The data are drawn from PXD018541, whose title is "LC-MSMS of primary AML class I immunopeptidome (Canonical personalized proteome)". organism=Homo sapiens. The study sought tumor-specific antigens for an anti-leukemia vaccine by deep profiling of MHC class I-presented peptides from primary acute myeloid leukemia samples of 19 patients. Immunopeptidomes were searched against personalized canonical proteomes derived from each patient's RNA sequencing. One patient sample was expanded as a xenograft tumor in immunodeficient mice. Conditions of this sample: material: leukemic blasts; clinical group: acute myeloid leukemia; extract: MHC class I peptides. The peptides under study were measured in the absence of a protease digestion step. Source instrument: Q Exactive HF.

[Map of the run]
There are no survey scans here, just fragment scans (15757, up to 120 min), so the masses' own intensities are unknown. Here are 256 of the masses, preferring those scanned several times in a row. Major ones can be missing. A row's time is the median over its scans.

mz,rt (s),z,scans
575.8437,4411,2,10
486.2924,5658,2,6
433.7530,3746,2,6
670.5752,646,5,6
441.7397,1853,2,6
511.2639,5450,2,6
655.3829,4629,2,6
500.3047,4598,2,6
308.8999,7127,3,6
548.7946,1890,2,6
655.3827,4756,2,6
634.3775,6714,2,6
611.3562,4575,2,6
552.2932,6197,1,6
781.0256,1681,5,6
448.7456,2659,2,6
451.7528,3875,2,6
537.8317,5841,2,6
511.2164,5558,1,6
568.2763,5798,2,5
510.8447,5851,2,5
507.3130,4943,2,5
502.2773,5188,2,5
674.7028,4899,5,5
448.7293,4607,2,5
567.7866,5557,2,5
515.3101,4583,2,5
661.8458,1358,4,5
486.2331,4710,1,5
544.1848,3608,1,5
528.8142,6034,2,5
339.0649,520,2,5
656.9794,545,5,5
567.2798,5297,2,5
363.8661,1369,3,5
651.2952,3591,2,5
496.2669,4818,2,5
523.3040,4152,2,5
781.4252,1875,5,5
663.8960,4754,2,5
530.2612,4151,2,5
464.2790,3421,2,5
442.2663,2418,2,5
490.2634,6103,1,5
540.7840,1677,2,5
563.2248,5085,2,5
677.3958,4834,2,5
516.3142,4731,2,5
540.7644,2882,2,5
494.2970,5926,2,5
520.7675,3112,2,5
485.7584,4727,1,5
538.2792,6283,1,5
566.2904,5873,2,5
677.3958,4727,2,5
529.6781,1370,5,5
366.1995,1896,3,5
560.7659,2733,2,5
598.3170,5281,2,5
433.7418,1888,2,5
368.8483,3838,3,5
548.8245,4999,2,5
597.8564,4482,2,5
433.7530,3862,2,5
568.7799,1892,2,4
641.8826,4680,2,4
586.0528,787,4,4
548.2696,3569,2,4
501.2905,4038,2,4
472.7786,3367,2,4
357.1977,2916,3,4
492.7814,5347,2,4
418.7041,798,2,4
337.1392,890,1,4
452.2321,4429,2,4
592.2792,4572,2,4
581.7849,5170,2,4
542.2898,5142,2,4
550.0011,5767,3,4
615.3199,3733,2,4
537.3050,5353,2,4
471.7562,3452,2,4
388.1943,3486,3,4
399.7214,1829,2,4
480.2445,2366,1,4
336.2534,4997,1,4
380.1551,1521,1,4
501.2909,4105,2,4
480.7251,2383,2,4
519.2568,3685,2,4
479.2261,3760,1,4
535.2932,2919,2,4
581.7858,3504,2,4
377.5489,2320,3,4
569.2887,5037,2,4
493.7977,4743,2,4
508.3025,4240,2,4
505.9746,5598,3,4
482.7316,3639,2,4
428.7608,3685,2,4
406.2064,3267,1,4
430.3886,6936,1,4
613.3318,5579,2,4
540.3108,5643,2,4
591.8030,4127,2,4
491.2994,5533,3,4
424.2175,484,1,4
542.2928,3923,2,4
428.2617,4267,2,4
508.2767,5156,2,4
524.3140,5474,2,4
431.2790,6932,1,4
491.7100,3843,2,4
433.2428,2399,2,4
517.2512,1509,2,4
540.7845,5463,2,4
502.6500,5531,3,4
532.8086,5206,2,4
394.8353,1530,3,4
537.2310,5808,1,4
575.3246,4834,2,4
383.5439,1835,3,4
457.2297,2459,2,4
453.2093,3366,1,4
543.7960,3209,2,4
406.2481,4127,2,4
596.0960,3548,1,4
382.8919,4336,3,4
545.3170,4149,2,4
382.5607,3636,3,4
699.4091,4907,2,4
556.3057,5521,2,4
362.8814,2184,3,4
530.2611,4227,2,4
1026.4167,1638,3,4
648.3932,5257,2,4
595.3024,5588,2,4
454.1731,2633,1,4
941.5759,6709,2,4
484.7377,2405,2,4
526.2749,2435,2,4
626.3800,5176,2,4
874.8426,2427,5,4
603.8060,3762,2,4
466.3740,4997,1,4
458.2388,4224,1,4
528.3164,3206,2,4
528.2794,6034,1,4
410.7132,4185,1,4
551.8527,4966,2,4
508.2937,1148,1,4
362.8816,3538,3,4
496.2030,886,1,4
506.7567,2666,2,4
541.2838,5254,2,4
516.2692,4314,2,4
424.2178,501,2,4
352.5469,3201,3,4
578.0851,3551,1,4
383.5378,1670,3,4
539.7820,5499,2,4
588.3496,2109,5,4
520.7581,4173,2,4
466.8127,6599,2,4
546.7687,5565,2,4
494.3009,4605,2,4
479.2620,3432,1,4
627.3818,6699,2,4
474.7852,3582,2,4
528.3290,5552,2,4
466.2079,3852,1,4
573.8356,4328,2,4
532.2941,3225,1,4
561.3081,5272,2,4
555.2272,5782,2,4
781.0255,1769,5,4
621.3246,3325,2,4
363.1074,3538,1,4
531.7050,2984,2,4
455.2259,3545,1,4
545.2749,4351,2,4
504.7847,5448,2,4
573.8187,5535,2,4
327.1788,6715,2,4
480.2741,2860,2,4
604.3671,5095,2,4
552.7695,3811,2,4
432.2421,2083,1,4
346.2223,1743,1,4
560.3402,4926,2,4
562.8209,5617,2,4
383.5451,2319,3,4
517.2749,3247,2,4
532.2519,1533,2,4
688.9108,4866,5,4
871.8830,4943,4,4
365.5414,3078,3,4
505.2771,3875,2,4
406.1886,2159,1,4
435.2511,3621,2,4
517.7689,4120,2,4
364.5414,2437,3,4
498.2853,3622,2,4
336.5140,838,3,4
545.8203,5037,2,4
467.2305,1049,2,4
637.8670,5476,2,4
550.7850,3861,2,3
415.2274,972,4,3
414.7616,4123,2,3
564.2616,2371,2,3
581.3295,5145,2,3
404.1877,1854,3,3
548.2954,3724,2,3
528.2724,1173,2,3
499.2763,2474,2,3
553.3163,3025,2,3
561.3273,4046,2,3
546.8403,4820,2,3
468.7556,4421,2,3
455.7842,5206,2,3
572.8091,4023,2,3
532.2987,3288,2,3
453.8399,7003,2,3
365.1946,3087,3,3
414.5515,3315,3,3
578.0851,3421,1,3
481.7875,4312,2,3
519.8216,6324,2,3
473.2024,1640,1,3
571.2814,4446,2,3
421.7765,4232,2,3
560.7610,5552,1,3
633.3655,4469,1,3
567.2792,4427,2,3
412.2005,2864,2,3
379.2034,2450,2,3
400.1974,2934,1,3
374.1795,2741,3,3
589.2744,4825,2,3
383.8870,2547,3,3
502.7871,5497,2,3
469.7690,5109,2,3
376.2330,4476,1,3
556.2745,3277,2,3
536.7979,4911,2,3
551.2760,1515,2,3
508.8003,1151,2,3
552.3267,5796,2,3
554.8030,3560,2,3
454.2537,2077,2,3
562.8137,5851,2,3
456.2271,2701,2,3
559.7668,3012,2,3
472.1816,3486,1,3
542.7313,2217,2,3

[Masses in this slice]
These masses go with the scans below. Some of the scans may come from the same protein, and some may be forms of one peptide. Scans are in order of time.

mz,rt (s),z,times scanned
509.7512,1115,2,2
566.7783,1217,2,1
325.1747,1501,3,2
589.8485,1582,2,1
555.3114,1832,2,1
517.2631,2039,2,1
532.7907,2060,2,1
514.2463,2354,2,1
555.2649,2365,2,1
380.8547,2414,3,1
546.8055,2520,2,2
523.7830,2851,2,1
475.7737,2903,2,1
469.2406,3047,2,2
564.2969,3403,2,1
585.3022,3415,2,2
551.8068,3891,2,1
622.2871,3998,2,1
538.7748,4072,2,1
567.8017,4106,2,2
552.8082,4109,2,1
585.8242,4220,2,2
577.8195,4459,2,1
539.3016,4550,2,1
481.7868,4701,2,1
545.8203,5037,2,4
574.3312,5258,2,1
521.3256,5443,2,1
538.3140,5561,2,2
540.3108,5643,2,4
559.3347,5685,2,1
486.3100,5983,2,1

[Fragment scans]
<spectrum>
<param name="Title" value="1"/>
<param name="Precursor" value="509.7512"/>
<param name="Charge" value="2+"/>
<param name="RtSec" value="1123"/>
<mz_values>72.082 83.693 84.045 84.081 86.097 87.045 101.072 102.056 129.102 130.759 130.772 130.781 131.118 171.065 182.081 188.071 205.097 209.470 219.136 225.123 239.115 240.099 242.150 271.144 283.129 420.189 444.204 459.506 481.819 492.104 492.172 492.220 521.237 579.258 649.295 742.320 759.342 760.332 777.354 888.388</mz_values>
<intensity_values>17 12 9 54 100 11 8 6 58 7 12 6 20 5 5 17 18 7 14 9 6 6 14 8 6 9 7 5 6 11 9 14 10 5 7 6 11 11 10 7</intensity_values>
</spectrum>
Top candidate: IQQQTHTY
Conf.: 99%
Source protein: RNA-binding E3 ubiquitin-protein ligase MEX3C (MEX3C, Q5U5Q3) (or a close relative)
Fragment ions: y1 = 182.081, y2 = 283.129, y3 = 420.189, y4 = 521.237, y5 = 649.295, y6 = 777.354, b2 = 242.150, y6-18 = 759.342, y6-17 = 760.332, y7-17 = 888.388, y7-18^2+ = 444.204, b2-17 = 225.123, immonium Q-17 = 84.045, immonium L/I = 86.097, immonium Q = 101.072

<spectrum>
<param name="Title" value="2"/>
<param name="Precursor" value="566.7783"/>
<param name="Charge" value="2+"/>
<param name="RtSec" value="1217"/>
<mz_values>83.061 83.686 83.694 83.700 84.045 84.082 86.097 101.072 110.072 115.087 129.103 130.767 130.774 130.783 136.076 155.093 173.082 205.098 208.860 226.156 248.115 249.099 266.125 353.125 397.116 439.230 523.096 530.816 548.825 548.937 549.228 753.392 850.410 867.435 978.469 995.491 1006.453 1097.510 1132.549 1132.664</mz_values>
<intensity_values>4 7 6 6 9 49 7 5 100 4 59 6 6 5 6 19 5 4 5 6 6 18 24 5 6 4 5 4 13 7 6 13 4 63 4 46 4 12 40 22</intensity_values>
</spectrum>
Top candidate: HQNSNIRTY
Conf.: 99%
Source protein: Dymeclin (DYM, Q7RTS9)
Fragment ions: y3 = 439.230, y6 = 753.392, y7 = 867.435, y8 = 995.491, b2 = 266.125, y7-17 = 850.410, y8-17 = 978.469, b2-18 = 248.115, b2-17 = 249.099, p = 1132.549, immonium Q-17 = 84.045, immonium L/I = 86.097, immonium Q = 101.072, immonium H = 110.072, immonium Y = 136.076

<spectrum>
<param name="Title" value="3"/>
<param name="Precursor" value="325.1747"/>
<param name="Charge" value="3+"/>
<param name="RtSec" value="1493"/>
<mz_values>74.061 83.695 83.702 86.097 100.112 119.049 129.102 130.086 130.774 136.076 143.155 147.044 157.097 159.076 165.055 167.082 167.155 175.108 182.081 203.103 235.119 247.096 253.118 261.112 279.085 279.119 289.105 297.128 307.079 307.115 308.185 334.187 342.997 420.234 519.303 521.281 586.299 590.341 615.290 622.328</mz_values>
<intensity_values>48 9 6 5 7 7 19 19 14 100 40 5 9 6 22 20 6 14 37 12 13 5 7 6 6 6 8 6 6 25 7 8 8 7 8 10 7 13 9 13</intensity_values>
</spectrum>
Top candidate: TTGKPHVAY
Conf.: 99%
Source protein: Tyrosine--tRNA ligase, cytoplasmic (YARS1, P54577)
Fragment ions: y1 = 182.081, y2 = 253.118, y5 = 586.299, b2 = 203.103, b6 = 622.328, a1 = 74.061, a2 = 175.108, internal TG = 159.076, internal PH = 235.119, internal PHV = 334.187, internal GKPH = 420.234, immonium Y = 136.076

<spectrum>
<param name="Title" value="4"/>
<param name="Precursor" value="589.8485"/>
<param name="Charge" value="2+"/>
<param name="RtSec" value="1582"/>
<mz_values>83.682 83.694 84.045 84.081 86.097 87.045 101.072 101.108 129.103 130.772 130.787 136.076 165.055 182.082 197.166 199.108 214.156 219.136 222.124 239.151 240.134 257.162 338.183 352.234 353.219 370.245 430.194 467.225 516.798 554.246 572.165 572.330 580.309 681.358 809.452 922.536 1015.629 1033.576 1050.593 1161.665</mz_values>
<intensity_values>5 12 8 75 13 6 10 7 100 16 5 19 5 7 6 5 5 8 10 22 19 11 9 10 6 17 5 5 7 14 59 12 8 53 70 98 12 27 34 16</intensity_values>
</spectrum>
Top candidate: KQIKTIERY
Conf.: 99%
Source protein: Rho family-interacting cell polarization regulator 2 (RIPOR2, Q9Y4F9)
Fragment ions: y1 = 182.082, y2 = 338.183, y3 = 467.225, y4 = 580.309, y5 = 681.358, y6 = 809.452, y7 = 922.536, y8 = 1050.593, b2 = 257.162, b3 = 370.245, y8-17 = 1033.576, y8-18^2+ = 516.798, b2-18 = 239.151, b2-17 = 240.134, b3-18 = 352.234, b3-17 = 353.219, a1 = 101.108, immonium E-18 = 84.045, immonium K-17 = 84.081, immonium L/I = 86.097, immonium Q = 101.072, immonium Y = 136.076

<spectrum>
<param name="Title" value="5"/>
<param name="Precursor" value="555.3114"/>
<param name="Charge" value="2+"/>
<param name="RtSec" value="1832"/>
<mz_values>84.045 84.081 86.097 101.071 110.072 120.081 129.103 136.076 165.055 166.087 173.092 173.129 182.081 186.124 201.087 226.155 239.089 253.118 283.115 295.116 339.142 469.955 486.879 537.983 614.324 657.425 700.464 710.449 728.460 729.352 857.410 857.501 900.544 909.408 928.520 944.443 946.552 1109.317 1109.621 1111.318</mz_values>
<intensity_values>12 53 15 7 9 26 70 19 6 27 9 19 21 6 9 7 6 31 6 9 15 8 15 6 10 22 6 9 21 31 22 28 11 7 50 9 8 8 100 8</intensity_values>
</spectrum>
Top candidate: RMKLKAEAY
Conf.: 99%
Source protein: Flotillin-2 (FLOT2, Q14254)
Fragment ions: y1 = 182.081, y2 = 253.118, b5 = 657.425, b6 = 728.460, b7 = 857.501, b6-18 = 710.449, a6 = 700.464, p = 1109.621, immonium E-18 = 84.045, immonium K-17 = 84.081, immonium L/I = 86.097, immonium Y = 136.076
Likely also present: TVREQDQSF, 2+, precursor 555.27. Ions: y1 = 166.087, b5 = 614.324, b6 = 729.352, b7 = 857.410, y7 = 909.408, b8 = 944.443

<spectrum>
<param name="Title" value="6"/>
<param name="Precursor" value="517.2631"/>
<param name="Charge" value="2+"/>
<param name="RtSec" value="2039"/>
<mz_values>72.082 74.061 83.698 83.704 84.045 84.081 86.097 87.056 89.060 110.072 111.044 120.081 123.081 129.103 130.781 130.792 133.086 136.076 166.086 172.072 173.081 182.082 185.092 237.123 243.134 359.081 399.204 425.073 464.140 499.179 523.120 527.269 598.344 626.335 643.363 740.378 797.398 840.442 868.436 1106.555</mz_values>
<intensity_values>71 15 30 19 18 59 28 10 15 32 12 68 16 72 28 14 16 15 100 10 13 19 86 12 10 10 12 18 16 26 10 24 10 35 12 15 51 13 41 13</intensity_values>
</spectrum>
Top candidate: RQQNVNGAF
Conf.: 99%
Source protein: Protein lyl-1 (LYL1, P12980) (or a close relative)
Fragment ions: y1 = 166.086, y2 = 237.123, b4 = 527.269, b5 = 626.335, b6 = 740.378, b7 = 797.398, b7^2+ = 399.204, b8 = 868.436, a5 = 598.344, a8 = 840.442, immonium V = 72.082, immonium Q-17 = 84.045, immonium N = 87.056, immonium F = 120.081

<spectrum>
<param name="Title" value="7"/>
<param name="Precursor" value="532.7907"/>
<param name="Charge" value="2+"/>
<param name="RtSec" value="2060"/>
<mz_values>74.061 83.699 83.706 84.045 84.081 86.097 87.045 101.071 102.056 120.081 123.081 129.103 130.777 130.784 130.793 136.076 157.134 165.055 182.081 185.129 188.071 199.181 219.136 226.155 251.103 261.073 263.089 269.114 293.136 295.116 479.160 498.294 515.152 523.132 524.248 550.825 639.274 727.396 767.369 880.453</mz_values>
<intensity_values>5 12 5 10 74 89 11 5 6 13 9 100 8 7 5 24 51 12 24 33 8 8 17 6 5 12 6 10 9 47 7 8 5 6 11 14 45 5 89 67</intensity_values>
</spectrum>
Top candidate: ALIKDREGY
Conf.: 95%
Source protein: Caspase-2 (CASP2, P42575)
Fragment ions: y1 = 182.081, y4 = 524.248, y5 = 639.274, y6 = 767.369, y7 = 880.453, b2 = 185.129, a2 = 157.134, immonium E-18 = 84.045, immonium K-17 = 84.081, immonium L/I = 86.097, immonium E = 102.056, immonium Y = 136.076

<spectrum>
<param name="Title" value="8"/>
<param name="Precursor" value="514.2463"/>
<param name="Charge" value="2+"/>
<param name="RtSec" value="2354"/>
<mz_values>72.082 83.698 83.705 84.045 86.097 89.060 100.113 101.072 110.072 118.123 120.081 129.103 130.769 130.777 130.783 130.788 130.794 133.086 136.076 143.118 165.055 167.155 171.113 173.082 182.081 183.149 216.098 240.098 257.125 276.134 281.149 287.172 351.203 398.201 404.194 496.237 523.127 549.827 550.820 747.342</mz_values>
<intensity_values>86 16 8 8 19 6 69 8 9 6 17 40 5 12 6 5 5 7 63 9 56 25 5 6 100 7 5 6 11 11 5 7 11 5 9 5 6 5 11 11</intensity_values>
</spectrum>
Top candidate: FQQQTGGVY
Conf.: 99%
Source protein: Small ubiquitin-related modifier 2 (SUMO2, P61956)
Fragment ions: y1 = 182.081, y2 = 281.149, y5 = 496.237, b2 = 276.134, b3 = 404.194, b7 = 747.342, internal TGG = 216.098, internal QQ = 257.125, immonium V = 72.082, immonium Q-17 = 84.045, immonium Q = 101.072, immonium F = 120.081, immonium Y = 136.076

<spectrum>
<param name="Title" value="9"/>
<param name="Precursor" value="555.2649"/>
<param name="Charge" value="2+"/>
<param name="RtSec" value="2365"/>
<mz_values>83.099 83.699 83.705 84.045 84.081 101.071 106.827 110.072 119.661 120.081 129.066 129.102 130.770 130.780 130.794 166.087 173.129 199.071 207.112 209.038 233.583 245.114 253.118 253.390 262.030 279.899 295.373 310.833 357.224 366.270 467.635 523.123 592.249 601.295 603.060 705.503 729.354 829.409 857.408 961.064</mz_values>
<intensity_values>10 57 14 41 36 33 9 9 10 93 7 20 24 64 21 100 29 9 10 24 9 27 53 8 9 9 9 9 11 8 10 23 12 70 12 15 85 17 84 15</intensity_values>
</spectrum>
Top candidate: SLREDQQSF
Conf.: 98%
Source protein: Linker for activation of T-cells family member 2 (LAT2, Q9GZY6)
Fragment ions: y1 = 166.087, y2 = 253.118, b3 = 357.224, b5 = 601.295, b6 = 729.354, b7 = 857.408, a2 = 173.129, immonium E-18 = 84.045, immonium Q = 101.071, immonium F = 120.081

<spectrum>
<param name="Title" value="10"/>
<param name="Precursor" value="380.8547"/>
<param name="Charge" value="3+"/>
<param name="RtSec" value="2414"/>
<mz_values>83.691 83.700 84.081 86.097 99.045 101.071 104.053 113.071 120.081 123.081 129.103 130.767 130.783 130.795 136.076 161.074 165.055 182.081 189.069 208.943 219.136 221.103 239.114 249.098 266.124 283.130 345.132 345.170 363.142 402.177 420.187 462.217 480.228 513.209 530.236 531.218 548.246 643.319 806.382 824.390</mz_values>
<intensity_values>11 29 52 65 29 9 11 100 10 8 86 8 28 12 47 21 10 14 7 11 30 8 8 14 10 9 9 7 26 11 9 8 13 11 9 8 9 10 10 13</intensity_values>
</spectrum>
Top candidate: GMKYIQHTY
Conf.: 99%
Source protein: Rho GDP-dissociation inhibitor 1 (ARHGDIA, P52565)
Fragment ions: y1 = 182.081, y2 = 283.130, y3 = 420.187, y4 = 548.246, y6 = 824.390, b2 = 189.069, b4 = 480.228, y3-18 = 402.177, y4-18 = 530.236, y4-17 = 531.218, y5-18 = 643.319, y6-18 = 806.382, b4-18 = 462.217, a2 = 161.074, immonium K-17 = 84.081, immonium L/I = 86.097, immonium Q = 101.071, immonium M = 104.053, immonium Y = 136.076

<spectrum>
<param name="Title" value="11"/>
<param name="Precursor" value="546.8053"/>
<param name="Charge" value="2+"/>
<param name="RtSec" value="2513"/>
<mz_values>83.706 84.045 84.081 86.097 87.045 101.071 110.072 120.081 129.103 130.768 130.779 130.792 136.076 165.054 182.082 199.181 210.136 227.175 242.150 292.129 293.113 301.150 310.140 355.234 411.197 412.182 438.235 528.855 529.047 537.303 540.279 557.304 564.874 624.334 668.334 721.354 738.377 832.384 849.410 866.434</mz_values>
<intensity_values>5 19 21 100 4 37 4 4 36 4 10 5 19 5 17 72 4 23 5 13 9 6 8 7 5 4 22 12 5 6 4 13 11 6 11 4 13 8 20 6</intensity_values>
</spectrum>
Top candidate: LLQNSVKQY
Conf.: 99%
Source protein: Heterogeneous nuclear ribonucleoprotein K (HNRNPK, P61978)
Fragment ions: y1 = 182.082, y2 = 310.140, y3 = 438.235, y4 = 537.303, y5 = 624.334, y6 = 738.377, y7 = 866.434, b2 = 227.175, b3 = 355.234, y2-18 = 292.129, y2-17 = 293.113, y6-17 = 721.354, y7-17 = 849.410, a2 = 199.181, internal LQ = 242.150, internal NSV = 301.150, immonium Q-17 = 84.045, immonium K-17 = 84.081, immonium L/I = 86.097, immonium Q = 101.071, immonium Y = 136.076

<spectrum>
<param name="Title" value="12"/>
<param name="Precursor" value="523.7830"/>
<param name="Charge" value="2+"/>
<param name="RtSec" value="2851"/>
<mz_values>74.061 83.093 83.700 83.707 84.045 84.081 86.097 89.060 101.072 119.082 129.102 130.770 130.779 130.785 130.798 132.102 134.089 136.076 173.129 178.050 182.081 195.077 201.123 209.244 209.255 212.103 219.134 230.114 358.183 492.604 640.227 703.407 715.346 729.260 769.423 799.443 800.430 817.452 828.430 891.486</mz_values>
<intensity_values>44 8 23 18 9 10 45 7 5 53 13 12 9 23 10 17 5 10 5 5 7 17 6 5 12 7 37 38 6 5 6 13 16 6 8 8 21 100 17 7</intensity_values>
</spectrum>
Top candidate: TQNSRQLSL
Conf.: 99%
Source protein: AP-5 complex subunit zeta-1 (AP5Z1, O43299)
Fragment ions: y1 = 132.102, y2 = 219.134, y6 = 703.407, y7 = 817.452, b2 = 230.114, b6 = 715.346, b6^2+ = 358.183, b7 = 828.430, y2-18 = 201.123, y7-18 = 799.443, y7-17 = 800.430, b2-18 = 212.103, a1 = 74.061, immonium Q-17 = 84.045, immonium L/I = 86.097, immonium Q = 101.072

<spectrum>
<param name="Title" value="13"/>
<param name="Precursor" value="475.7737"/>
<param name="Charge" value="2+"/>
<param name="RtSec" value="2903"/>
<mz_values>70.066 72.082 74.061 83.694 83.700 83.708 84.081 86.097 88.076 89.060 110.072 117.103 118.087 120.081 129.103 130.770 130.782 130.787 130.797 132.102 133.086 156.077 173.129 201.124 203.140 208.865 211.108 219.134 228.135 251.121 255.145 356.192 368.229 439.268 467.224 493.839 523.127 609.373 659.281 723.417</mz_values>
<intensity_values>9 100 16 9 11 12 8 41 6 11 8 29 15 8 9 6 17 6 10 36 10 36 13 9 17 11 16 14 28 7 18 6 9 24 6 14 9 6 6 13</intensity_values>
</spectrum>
Top candidate: VQNGIALVH
Conf.: 99%
Source protein: E3 ubiquitin-protein ligase Praja-2 (PJA2, O43164)
Fragment ions: y1 = 156.077, y2 = 255.145, y3 = 368.229, y4 = 439.268, y6 = 609.373, y7 = 723.417, b2 = 228.135, b2-17 = 211.108, internal NGIA = 356.192, immonium V = 72.082, immonium L/I = 86.097, immonium H = 110.072

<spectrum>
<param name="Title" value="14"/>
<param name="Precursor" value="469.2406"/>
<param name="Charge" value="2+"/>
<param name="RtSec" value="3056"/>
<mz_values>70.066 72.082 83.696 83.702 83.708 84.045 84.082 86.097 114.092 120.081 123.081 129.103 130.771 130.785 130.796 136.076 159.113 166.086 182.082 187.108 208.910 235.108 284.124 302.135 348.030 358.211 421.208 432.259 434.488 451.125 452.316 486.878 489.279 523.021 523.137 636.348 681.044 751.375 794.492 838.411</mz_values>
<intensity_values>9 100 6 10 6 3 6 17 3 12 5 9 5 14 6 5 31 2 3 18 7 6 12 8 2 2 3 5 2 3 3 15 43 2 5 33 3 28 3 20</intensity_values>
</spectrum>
Top candidate: VSDFGGRSL
Conf.: 99%
Source protein: Replication protein A 70 kDa DNA-binding subunit (RPA1, P27694)
Fragment ions: y4 = 432.259, y5 = 489.279, y6 = 636.348, y7 = 751.375, y8 = 838.411, b2 = 187.108, b3 = 302.135, y1-18 = 114.092, y3-17 = 358.211, b3-18 = 284.124, a2 = 159.113, immonium V = 72.082, immonium L/I = 86.097, immonium F = 120.081

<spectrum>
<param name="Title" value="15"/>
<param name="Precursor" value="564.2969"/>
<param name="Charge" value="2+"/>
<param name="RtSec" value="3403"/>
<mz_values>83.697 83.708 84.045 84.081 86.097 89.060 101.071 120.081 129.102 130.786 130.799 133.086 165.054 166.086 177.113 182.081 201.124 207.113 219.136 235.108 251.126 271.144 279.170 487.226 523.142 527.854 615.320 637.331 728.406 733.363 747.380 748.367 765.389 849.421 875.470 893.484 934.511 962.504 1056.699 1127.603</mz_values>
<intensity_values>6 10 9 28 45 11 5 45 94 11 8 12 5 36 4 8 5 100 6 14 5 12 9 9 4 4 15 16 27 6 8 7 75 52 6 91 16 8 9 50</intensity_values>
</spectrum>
Top candidate: SFKQRSDLF
Conf.: 99%
Source protein: Zinc finger protein 394 (ZNF394, Q53GI3)
Fragment ions: y1 = 166.086, y2 = 279.170, y5 = 637.331, y6 = 765.389, y7 = 893.484, b2 = 235.108, b7 = 849.421, b8 = 962.504, y6-18 = 747.380, y6-17 = 748.367, y7-18 = 875.470, a2 = 207.113, a8 = 934.511, internal QRSD = 487.226, immonium Q-17 = 84.045, immonium K-17 = 84.081, immonium L/I = 86.097, immonium Q = 101.071, immonium F = 120.081

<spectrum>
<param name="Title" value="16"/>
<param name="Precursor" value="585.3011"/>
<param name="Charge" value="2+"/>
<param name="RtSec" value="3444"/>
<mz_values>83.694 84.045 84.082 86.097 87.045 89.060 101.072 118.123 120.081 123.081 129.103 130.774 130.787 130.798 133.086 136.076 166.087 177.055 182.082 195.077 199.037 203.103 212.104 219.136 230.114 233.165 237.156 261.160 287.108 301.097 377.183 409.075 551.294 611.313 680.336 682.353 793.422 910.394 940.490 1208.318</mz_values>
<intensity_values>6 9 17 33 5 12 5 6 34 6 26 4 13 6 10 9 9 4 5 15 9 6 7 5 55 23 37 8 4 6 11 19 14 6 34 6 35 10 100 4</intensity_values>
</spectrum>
Top candidate: TQFIENRVY
Conf.: 99%
Source protein: WASH complex subunit 2A (WASHC2A, Q641Q2) (or a close relative)
Fragment ions: y1 = 182.082, y4 = 551.294, y5 = 680.336, y6 = 793.422, y7 = 940.490, b2 = 230.114, b3 = 377.183, b2-18 = 212.104, internal FI-28 = 233.165, internal FI = 261.160, immonium E-18 = 84.045, immonium L/I = 86.097, immonium Q = 101.072, immonium F = 120.081, immonium Y = 136.076

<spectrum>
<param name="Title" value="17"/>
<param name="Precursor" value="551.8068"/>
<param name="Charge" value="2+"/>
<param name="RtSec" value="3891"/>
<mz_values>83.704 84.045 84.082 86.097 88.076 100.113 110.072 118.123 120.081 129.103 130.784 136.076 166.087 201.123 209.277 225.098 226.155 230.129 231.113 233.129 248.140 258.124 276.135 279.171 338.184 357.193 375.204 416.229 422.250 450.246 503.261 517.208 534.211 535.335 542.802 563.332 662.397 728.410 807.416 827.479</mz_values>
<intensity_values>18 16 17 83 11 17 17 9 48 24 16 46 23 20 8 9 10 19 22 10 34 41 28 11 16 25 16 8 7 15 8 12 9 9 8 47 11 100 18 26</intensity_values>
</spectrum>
Top candidate: QFVPKSHLF
Conf.: 99%
Source protein: WD repeat-containing protein 3 (WDR3, Q9UNX4)
Fragment ions: y1 = 166.087, y2 = 279.171, y3 = 416.229, y4 = 503.261, y6 = 728.410, y7 = 827.479, b2 = 276.135, b3 = 375.204, b2-18 = 258.124, b3-18 = 357.193, b7-17 = 807.416, a2 = 248.140, p-18^2+ = 542.802, internal SH = 225.098, internal PK = 226.155, internal SHL = 338.184, internal PKSH = 450.246, internal PKSHL = 563.332, immonium Q-17 = 84.045, immonium K-17 = 84.082, immonium L/I = 86.097, immonium H = 110.072, immonium F = 120.081

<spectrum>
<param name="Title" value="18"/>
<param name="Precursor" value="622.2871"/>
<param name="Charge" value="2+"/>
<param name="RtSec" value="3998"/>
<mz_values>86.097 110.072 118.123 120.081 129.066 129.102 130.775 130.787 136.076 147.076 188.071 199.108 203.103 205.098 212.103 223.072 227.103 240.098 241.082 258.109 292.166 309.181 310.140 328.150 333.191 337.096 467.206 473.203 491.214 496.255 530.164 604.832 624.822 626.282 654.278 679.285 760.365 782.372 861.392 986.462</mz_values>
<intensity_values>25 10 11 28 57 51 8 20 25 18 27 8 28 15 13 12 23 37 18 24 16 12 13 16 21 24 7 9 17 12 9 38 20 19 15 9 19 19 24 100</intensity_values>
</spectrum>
Top candidate: EQPETYYKW
Conf.: 99%
Source protein: Integrator complex subunit 1 (INTS1, Q8N201)
Fragment ions: y1 = 205.098, y2 = 333.191, y3 = 496.255, y5 = 760.365, y7 = 986.462, b2 = 258.109, b2-18 = 240.098, b2-17 = 241.082, internal PET-18 = 310.140, internal PET = 328.150, internal PETY = 491.214, internal PETYY = 654.278, internal PETYYK = 782.372, immonium Y = 136.076

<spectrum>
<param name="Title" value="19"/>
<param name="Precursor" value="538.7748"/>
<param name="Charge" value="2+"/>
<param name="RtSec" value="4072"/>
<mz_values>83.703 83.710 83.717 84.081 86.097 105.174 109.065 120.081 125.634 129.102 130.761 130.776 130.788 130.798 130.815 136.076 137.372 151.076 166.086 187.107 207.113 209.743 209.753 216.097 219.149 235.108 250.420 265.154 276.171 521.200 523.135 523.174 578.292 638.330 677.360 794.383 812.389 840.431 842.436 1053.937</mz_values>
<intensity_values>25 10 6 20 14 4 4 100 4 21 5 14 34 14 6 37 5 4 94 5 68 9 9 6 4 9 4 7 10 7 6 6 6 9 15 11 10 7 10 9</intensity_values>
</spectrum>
Top candidate: AYFKQSSVF
Conf.: 98%
Source protein: Methylcytosine dioxygenase TET2 (TET2, Q6N021)
Fragment ions: y1 = 166.086, y2 = 265.154, y7 = 842.436, b2 = 235.108, b5 = 638.330, b7 = 812.389, y6-18 = 677.360, b7-18 = 794.383, a2 = 207.113, internal SV = 187.107, internal QS = 216.097, internal FK = 276.171, immonium K-17 = 84.081, immonium F = 120.081, immonium Y = 136.076

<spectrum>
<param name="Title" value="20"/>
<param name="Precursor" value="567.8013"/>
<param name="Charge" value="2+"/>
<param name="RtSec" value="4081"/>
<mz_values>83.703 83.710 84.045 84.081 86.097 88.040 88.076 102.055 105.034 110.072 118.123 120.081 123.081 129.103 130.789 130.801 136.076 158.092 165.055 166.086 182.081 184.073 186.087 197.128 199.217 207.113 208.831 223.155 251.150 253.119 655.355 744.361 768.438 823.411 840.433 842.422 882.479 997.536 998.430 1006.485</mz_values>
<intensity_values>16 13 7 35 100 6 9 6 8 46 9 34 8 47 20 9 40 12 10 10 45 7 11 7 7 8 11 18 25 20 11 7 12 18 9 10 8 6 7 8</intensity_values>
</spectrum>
Top candidate: HLKFEINAY
Conf.: 99%
Source protein: Dual E2 ubiquitin-conjugating enzyme/E3 ubiquitin-protein ligase BIRC6 (BIRC6, Q9NR09)
Fragment ions: y1 = 182.081, y2 = 253.119, y8 = 997.536, b2 = 251.150, b5 = 655.355, b6 = 768.438, b7 = 882.479, a2 = 223.155, internal NA-28 = 158.092, internal NA = 186.087, immonium E-18 = 84.045, immonium K-17 = 84.081, immonium L/I = 86.097, immonium E = 102.055, immonium H = 110.072, immonium F = 120.081, immonium Y = 136.076

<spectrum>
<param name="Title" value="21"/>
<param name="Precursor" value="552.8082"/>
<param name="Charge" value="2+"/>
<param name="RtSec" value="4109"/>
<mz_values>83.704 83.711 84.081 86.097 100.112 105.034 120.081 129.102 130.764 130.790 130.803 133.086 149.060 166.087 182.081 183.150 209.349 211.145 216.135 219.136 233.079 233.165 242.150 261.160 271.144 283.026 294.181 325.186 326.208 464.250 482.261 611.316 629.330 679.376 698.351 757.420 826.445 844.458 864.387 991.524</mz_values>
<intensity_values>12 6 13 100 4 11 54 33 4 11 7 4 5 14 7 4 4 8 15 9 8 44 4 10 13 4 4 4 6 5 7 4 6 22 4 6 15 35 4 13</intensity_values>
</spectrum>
Top candidate: IFSKFTSKF
Conf.: 99%
Source protein: Serine/threonine-protein kinase MARK2 (MARK2, Q7KZI7)
Fragment ions: y1 = 166.087, y2 = 294.181, y4 = 482.261, y5 = 629.330, y6 = 757.420, y7 = 844.458, y8 = 991.524, b2 = 261.160, y4-18 = 464.250, y5-18 = 611.316, y7-18 = 826.445, a2 = 233.165, internal SK = 216.135, immonium K-17 = 84.081, immonium L/I = 86.097, immonium F = 120.081

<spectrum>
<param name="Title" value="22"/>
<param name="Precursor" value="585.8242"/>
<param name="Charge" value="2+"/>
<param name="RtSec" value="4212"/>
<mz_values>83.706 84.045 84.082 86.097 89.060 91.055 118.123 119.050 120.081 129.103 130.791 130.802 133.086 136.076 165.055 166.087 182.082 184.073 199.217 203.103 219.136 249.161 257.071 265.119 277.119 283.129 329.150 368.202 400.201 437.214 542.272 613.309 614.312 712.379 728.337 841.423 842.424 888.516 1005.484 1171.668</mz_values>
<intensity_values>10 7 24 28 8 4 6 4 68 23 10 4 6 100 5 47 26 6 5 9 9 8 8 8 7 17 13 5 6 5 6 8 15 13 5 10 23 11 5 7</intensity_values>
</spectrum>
Top candidate: KIKLEFETY
Conf.: 90%
Source protein: DNA repair protein complementing XP-C cells (XPC, Q01831)
Fragment ions: y1 = 182.082, y2 = 283.129, b7 = 888.516, y2-18 = 265.119, internal EF = 277.119, immonium E-18 = 84.045, immonium K-17 = 84.082, immonium L/I = 86.097, immonium F = 120.081, immonium Y = 136.076
Likely also present: LYQHAVEYF, 2+, precursor 585.29. Ions: y1 = 166.087, y2 = 329.150, b4 = 542.272, b5 = 613.309, b6 = 712.379, b7 = 841.423

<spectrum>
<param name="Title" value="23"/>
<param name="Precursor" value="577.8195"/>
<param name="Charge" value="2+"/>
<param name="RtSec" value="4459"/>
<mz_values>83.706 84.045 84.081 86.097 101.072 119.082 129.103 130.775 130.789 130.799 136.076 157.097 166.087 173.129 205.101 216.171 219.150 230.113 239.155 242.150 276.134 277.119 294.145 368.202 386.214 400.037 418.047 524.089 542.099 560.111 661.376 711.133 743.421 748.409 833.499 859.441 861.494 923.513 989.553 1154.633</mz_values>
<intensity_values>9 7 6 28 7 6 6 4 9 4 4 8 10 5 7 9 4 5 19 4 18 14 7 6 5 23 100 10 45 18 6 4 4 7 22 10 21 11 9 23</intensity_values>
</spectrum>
Top candidate: TQRKFSLQF
Conf.: 99%
Source protein: Mitogen-activated protein kinase kinase kinase 1 (MAP3K1, Q13233)
Fragment ions: y1 = 166.087, y2 = 294.145, b2 = 230.113, b3 = 386.214, b5 = 661.376, b6 = 748.409, b7 = 861.494, b8 = 989.553, y2-18 = 276.134, y2-17 = 277.119, b3-18 = 368.202, a7 = 833.499, p = 1154.633, immonium Q-17 = 84.045, immonium K-17 = 84.081, immonium L/I = 86.097, immonium Q = 101.072

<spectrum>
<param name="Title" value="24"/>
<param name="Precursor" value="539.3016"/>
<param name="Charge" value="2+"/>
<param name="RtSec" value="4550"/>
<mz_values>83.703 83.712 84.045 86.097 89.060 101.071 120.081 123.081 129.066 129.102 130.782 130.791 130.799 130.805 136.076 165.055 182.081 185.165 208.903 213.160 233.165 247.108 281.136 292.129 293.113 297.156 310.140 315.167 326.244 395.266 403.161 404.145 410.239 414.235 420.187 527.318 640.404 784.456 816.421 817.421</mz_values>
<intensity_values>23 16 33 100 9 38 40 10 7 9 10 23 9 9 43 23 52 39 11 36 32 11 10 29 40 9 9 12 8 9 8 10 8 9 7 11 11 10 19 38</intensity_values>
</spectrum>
Top candidate: VLLNSLQQY
Conf.: 99%
Source protein: G1/S-specific cyclin-D2 (CCND2, P30279)
Fragment ions: y1 = 182.081, y2 = 310.140, b2 = 213.160, b3 = 326.244, b5 = 527.318, b6 = 640.404, y2-18 = 292.129, y2-17 = 293.113, y3-18 = 420.187, a2 = 185.165, internal LNS-18 = 297.156, internal LNS = 315.167, immonium Q-17 = 84.045, immonium L/I = 86.097, immonium Q = 101.071, immonium Y = 136.076

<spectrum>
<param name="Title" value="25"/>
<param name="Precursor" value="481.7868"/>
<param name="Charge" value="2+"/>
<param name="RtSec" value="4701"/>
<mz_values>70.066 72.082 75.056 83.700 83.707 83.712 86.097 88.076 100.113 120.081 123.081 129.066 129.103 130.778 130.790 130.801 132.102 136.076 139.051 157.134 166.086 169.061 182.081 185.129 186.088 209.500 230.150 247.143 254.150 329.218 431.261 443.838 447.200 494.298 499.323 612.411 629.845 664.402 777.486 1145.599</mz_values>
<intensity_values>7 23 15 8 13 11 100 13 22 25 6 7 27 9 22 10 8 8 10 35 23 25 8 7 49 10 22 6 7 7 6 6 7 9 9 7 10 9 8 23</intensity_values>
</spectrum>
Top candidate: GQLGITKVF
Conf.: 99%
Source protein: Alpha-1-antitrypsin (SERPINA1, P01009)
Fragment ions: y1 = 166.086, y4 = 494.298, y6 = 664.402, y7 = 777.486, b2 = 186.088, y2-18 = 247.143, b2-17 = 169.061, internal TK = 230.150, internal TKV = 329.218, immonium V = 72.082, immonium L/I = 86.097, immonium F = 120.081

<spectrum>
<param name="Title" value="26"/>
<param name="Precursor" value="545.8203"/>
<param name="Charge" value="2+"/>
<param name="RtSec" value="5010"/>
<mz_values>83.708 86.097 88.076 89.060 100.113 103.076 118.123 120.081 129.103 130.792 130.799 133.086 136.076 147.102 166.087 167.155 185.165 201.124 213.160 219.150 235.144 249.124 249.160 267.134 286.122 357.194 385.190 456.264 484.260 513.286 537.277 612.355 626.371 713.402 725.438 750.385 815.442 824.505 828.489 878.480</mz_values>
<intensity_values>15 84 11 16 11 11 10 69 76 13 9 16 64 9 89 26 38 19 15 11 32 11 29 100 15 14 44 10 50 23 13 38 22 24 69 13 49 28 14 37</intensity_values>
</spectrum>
Top candidate: VLKPGMVVTF
Conf.: 99%
Source protein: Elongation factor 1-alpha 1 (EEF1A1, P68104) (or a close relative)
Fragment ions: y1 = 166.087, y2 = 267.134, y7 = 750.385, y8 = 878.480, b2 = 213.160, b6 = 626.371, b7 = 725.438, b8 = 824.505, y2-18 = 249.124, a2 = 185.165, internal VT = 201.124, internal PGM = 286.122, internal PGMV = 385.190, internal PGMVV = 484.260, immonium L/I = 86.097, immonium F = 120.081

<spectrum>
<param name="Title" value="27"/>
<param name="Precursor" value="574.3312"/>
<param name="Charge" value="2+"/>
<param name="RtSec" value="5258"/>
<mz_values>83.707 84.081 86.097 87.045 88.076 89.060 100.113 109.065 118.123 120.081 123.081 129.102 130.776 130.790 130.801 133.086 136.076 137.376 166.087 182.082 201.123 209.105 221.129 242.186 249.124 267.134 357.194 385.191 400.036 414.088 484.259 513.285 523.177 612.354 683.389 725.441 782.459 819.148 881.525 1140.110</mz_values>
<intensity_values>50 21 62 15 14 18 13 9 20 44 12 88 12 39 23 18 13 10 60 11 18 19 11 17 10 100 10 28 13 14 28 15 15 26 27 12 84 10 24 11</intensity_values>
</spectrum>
Relative to scan 26, this peptide measures about 57.02 Da heavier. Shared peaks include scan 26's y1 and y2. Shifted by that mass: that scan's b6 to 683.389 (b7 here), b7 to 782.459 (b8 here), b8 to 881.525 (b9 here).
Top candidate: GVLKPGMVVTF
Conf.: 90%
Source protein: Elongation factor 1-alpha 1 (EEF1A1, P68104) (or a close relative)
Fragment ions: y1 = 166.087, y2 = 267.134, b7 = 683.389, b8 = 782.459, b9 = 881.525, y2-18 = 249.124, a2 = 129.102, a3 = 242.186, internal VT = 201.123, internal PGMV = 385.191, internal PGMVV = 484.259, immonium K-17 = 84.081, immonium L/I = 86.097, immonium F = 120.081

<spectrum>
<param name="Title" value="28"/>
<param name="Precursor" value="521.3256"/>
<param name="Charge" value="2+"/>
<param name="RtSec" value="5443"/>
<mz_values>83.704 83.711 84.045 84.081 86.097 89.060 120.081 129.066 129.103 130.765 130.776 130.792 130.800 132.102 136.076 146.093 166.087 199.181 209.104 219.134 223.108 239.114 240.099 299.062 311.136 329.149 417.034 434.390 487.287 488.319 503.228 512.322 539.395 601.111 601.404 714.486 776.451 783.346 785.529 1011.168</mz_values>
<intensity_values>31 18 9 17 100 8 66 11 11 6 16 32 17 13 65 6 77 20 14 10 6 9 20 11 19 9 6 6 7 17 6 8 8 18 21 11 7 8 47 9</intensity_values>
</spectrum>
Top candidate: QQALLRISL
Conf.: 99%
Source protein: SERTA domain-containing protein 3 (SERTAD3, Q9UJW9)
Fragment ions: y1 = 132.102, y2 = 219.134, y4 = 488.319, y5 = 601.404, y6 = 714.486, y7 = 785.529, b2-18 = 239.114, b2-17 = 240.099, b3-17 = 311.136, p-18^2+ = 512.322, immonium Q-17 = 84.045, immonium L/I = 86.097

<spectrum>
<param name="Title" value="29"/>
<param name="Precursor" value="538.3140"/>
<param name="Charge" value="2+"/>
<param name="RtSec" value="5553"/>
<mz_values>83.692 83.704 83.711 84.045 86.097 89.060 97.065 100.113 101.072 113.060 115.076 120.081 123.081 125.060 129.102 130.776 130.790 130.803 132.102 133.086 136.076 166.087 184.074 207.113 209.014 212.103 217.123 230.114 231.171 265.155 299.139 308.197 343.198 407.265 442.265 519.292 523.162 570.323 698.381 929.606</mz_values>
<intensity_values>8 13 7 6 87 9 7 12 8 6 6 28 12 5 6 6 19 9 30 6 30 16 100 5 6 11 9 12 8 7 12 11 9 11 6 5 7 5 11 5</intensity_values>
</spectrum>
Top candidate: TQLVQQIVF
Conf.: 90%
Source protein: Rho family-interacting cell polarization regulator 2 (RIPOR2, Q9Y4F9)
Fragment ions: y1 = 166.087, y2 = 265.155, b2 = 230.114, b3 = 343.198, b4 = 442.265, b5 = 570.323, b6 = 698.381, b2-18 = 212.103, immonium Q-17 = 84.045, immonium L/I = 86.097, immonium Q = 101.072, immonium F = 120.081

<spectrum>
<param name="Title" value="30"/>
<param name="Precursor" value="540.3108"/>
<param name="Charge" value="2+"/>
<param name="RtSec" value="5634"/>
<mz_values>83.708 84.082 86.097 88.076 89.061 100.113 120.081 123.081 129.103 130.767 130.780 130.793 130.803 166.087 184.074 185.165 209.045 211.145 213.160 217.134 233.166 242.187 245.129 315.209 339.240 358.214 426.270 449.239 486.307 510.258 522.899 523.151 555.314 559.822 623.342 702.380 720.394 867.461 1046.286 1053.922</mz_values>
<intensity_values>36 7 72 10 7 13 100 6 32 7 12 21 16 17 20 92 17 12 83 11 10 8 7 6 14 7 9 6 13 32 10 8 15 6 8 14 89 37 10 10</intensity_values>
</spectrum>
Top candidate: VLFPLKSEF
Conf.: 99%
Source protein: Tyrosine--tRNA ligase, cytoplasmic (YARS1, P54577)
Fragment ions: y1 = 166.087, y4 = 510.258, y5 = 623.342, y6 = 720.394, y7 = 867.461, b2 = 213.160, y6-18 = 702.380, a2 = 185.165, internal PL = 211.145, internal FP-28 = 217.134, internal LK = 242.187, internal FP = 245.129, internal PLK = 339.240, internal LFP = 358.214, internal PLKS = 426.270, internal FPLK = 486.307, internal PLKSE = 555.314, immonium K-17 = 84.082, immonium L/I = 86.097, immonium F = 120.081

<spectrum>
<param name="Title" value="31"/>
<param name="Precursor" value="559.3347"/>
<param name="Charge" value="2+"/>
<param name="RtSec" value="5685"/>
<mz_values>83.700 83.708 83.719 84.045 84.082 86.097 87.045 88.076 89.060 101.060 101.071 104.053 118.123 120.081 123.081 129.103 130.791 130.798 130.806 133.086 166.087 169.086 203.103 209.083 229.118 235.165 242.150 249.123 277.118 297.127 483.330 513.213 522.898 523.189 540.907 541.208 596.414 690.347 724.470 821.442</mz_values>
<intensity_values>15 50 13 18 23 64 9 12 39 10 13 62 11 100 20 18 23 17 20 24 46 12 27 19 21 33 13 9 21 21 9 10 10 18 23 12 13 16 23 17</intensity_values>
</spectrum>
Top candidate: KLLQLQEVF
Conf.: 99%
Source protein: Caspase-2 (CASP2, P42575)
Fragment ions: y1 = 166.087, b4 = 483.330, b5 = 596.414, b6 = 724.470, immonium E-18 = 84.045, immonium K-17 = 84.082, immonium L/I = 86.097, immonium Q = 101.071, immonium F = 120.081

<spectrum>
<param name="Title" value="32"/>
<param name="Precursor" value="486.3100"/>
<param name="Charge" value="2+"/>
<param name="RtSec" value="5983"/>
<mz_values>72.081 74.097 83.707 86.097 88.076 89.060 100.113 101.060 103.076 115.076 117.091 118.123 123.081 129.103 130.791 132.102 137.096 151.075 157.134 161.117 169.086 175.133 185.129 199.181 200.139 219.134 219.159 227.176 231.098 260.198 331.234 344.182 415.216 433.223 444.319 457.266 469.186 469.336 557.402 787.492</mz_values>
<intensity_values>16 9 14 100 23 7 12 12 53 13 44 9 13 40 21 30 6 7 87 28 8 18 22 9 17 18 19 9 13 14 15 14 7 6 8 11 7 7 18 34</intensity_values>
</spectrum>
Top candidate: ALTELLAKI
Conf.: 99%
Source protein: G1/S-specific cyclin-D2 (CCND2, P30279)
Fragment ions: y1 = 132.102, y2 = 260.198, y3 = 331.234, y4 = 444.319, y5 = 557.402, y7 = 787.492, b2 = 185.129, b4 = 415.216, a2 = 157.134, internal LL-28 = 199.181, internal AK = 200.139, internal LL = 227.176, internal TE = 231.098, internal LTE = 344.182, internal LTEL = 457.266, immonium L/I = 86.097

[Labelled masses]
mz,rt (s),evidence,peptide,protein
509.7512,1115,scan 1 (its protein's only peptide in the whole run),IQQQTHTY,MEX3C (or a close relative) (rests on one peptide)
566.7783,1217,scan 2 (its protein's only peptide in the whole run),HQNSNIRTY,DYM (rests on one peptide)
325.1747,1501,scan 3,TTGKPHVAY,YARS1
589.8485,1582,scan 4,KQIKTIERY,RIPOR2
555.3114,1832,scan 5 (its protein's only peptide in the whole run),RMKLKAEAY,FLOT2 (rests on one peptide)
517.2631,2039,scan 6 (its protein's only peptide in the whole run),RQQNVNGAF,LYL1 (or a close relative) (rests on one peptide)
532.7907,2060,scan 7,ALIKDREGY,CASP2
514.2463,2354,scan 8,FQQQTGGVY,SUMO2
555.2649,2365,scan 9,SLREDQQSF,LAT2
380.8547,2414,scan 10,GMKYIQHTY,ARHGDIA
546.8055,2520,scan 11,LLQNSVKQY,HNRNPK
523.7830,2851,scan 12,TQNSRQLSL,AP5Z1
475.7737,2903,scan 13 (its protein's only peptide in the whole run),VQNGIALVH,PJA2 (rests on one peptide)
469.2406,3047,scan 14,VSDFGGRSL,RPA1
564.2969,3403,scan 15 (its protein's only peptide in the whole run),SFKQRSDLF,ZNF394 (rests on one peptide)
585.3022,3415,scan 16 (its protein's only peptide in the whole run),TQFIENRVY,WASHC2A (or a close relative) (rests on one peptide)
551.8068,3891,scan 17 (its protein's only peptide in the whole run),QFVPKSHLF,WDR3 (rests on one peptide)
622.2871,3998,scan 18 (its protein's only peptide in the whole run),EQPETYYKW,INTS1 (rests on one peptide)
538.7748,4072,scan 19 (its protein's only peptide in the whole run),AYFKQSSVF,TET2 (rests on one peptide)
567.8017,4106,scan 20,HLKFEINAY,BIRC6
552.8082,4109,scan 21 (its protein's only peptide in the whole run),IFSKFTSKF,MARK2 (rests on one peptide)
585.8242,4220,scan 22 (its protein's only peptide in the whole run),KIKLEFETY,XPC (rests on one peptide)
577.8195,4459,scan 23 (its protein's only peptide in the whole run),TQRKFSLQF,MAP3K1 (rests on one peptide)
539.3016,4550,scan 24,VLLNSLQQY,CCND2
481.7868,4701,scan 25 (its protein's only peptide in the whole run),GQLGITKVF,SERPINA1 (rests on one peptide)
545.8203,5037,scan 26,VLKPGMVVTF,EEF1A1 (or a close relative)
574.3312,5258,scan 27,GVLKPGMVVTF,EEF1A1 (or a close relative)
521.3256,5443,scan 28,QQALLRISL,SERTAD3
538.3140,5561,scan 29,TQLVQQIVF,RIPOR2
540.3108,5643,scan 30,VLFPLKSEF,YARS1
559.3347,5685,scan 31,KLLQLQEVF,CASP2
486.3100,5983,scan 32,ALTELLAKI,CCND2

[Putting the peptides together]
- Scans 3 and 30: 2 peptides of Tyrosine--tRNA ligase, cytoplasmic (YARS1, P54577). These scans cover residues 44-52 and 267-275 of its 528 residues.
- Scans 4 and 29: 2 peptides of Rho family-interacting cell polarization regulator 2 (RIPOR2, Q9Y4F9). These scans cover residues 120-128 and 753-761 of its 1068 residues.
- Scans 7 and 31: 2 peptides of Caspase-2 (CASP2, P42575). These scans cover residues 289-297 and 412-420 of its 452 residues.
- Scans 24 and 32: 2 peptides of G1/S-specific cyclin-D2 (CCND2, P30279). These scans cover residues 227-235 and 253-261 of its 289 residues.
- Scans 26 and 27: 2 peptides of Elongation factor 1-alpha 1 (EEF1A1, P68104). These scans cover residues 270-280 of its 462 residues. Each could also come from a close relative.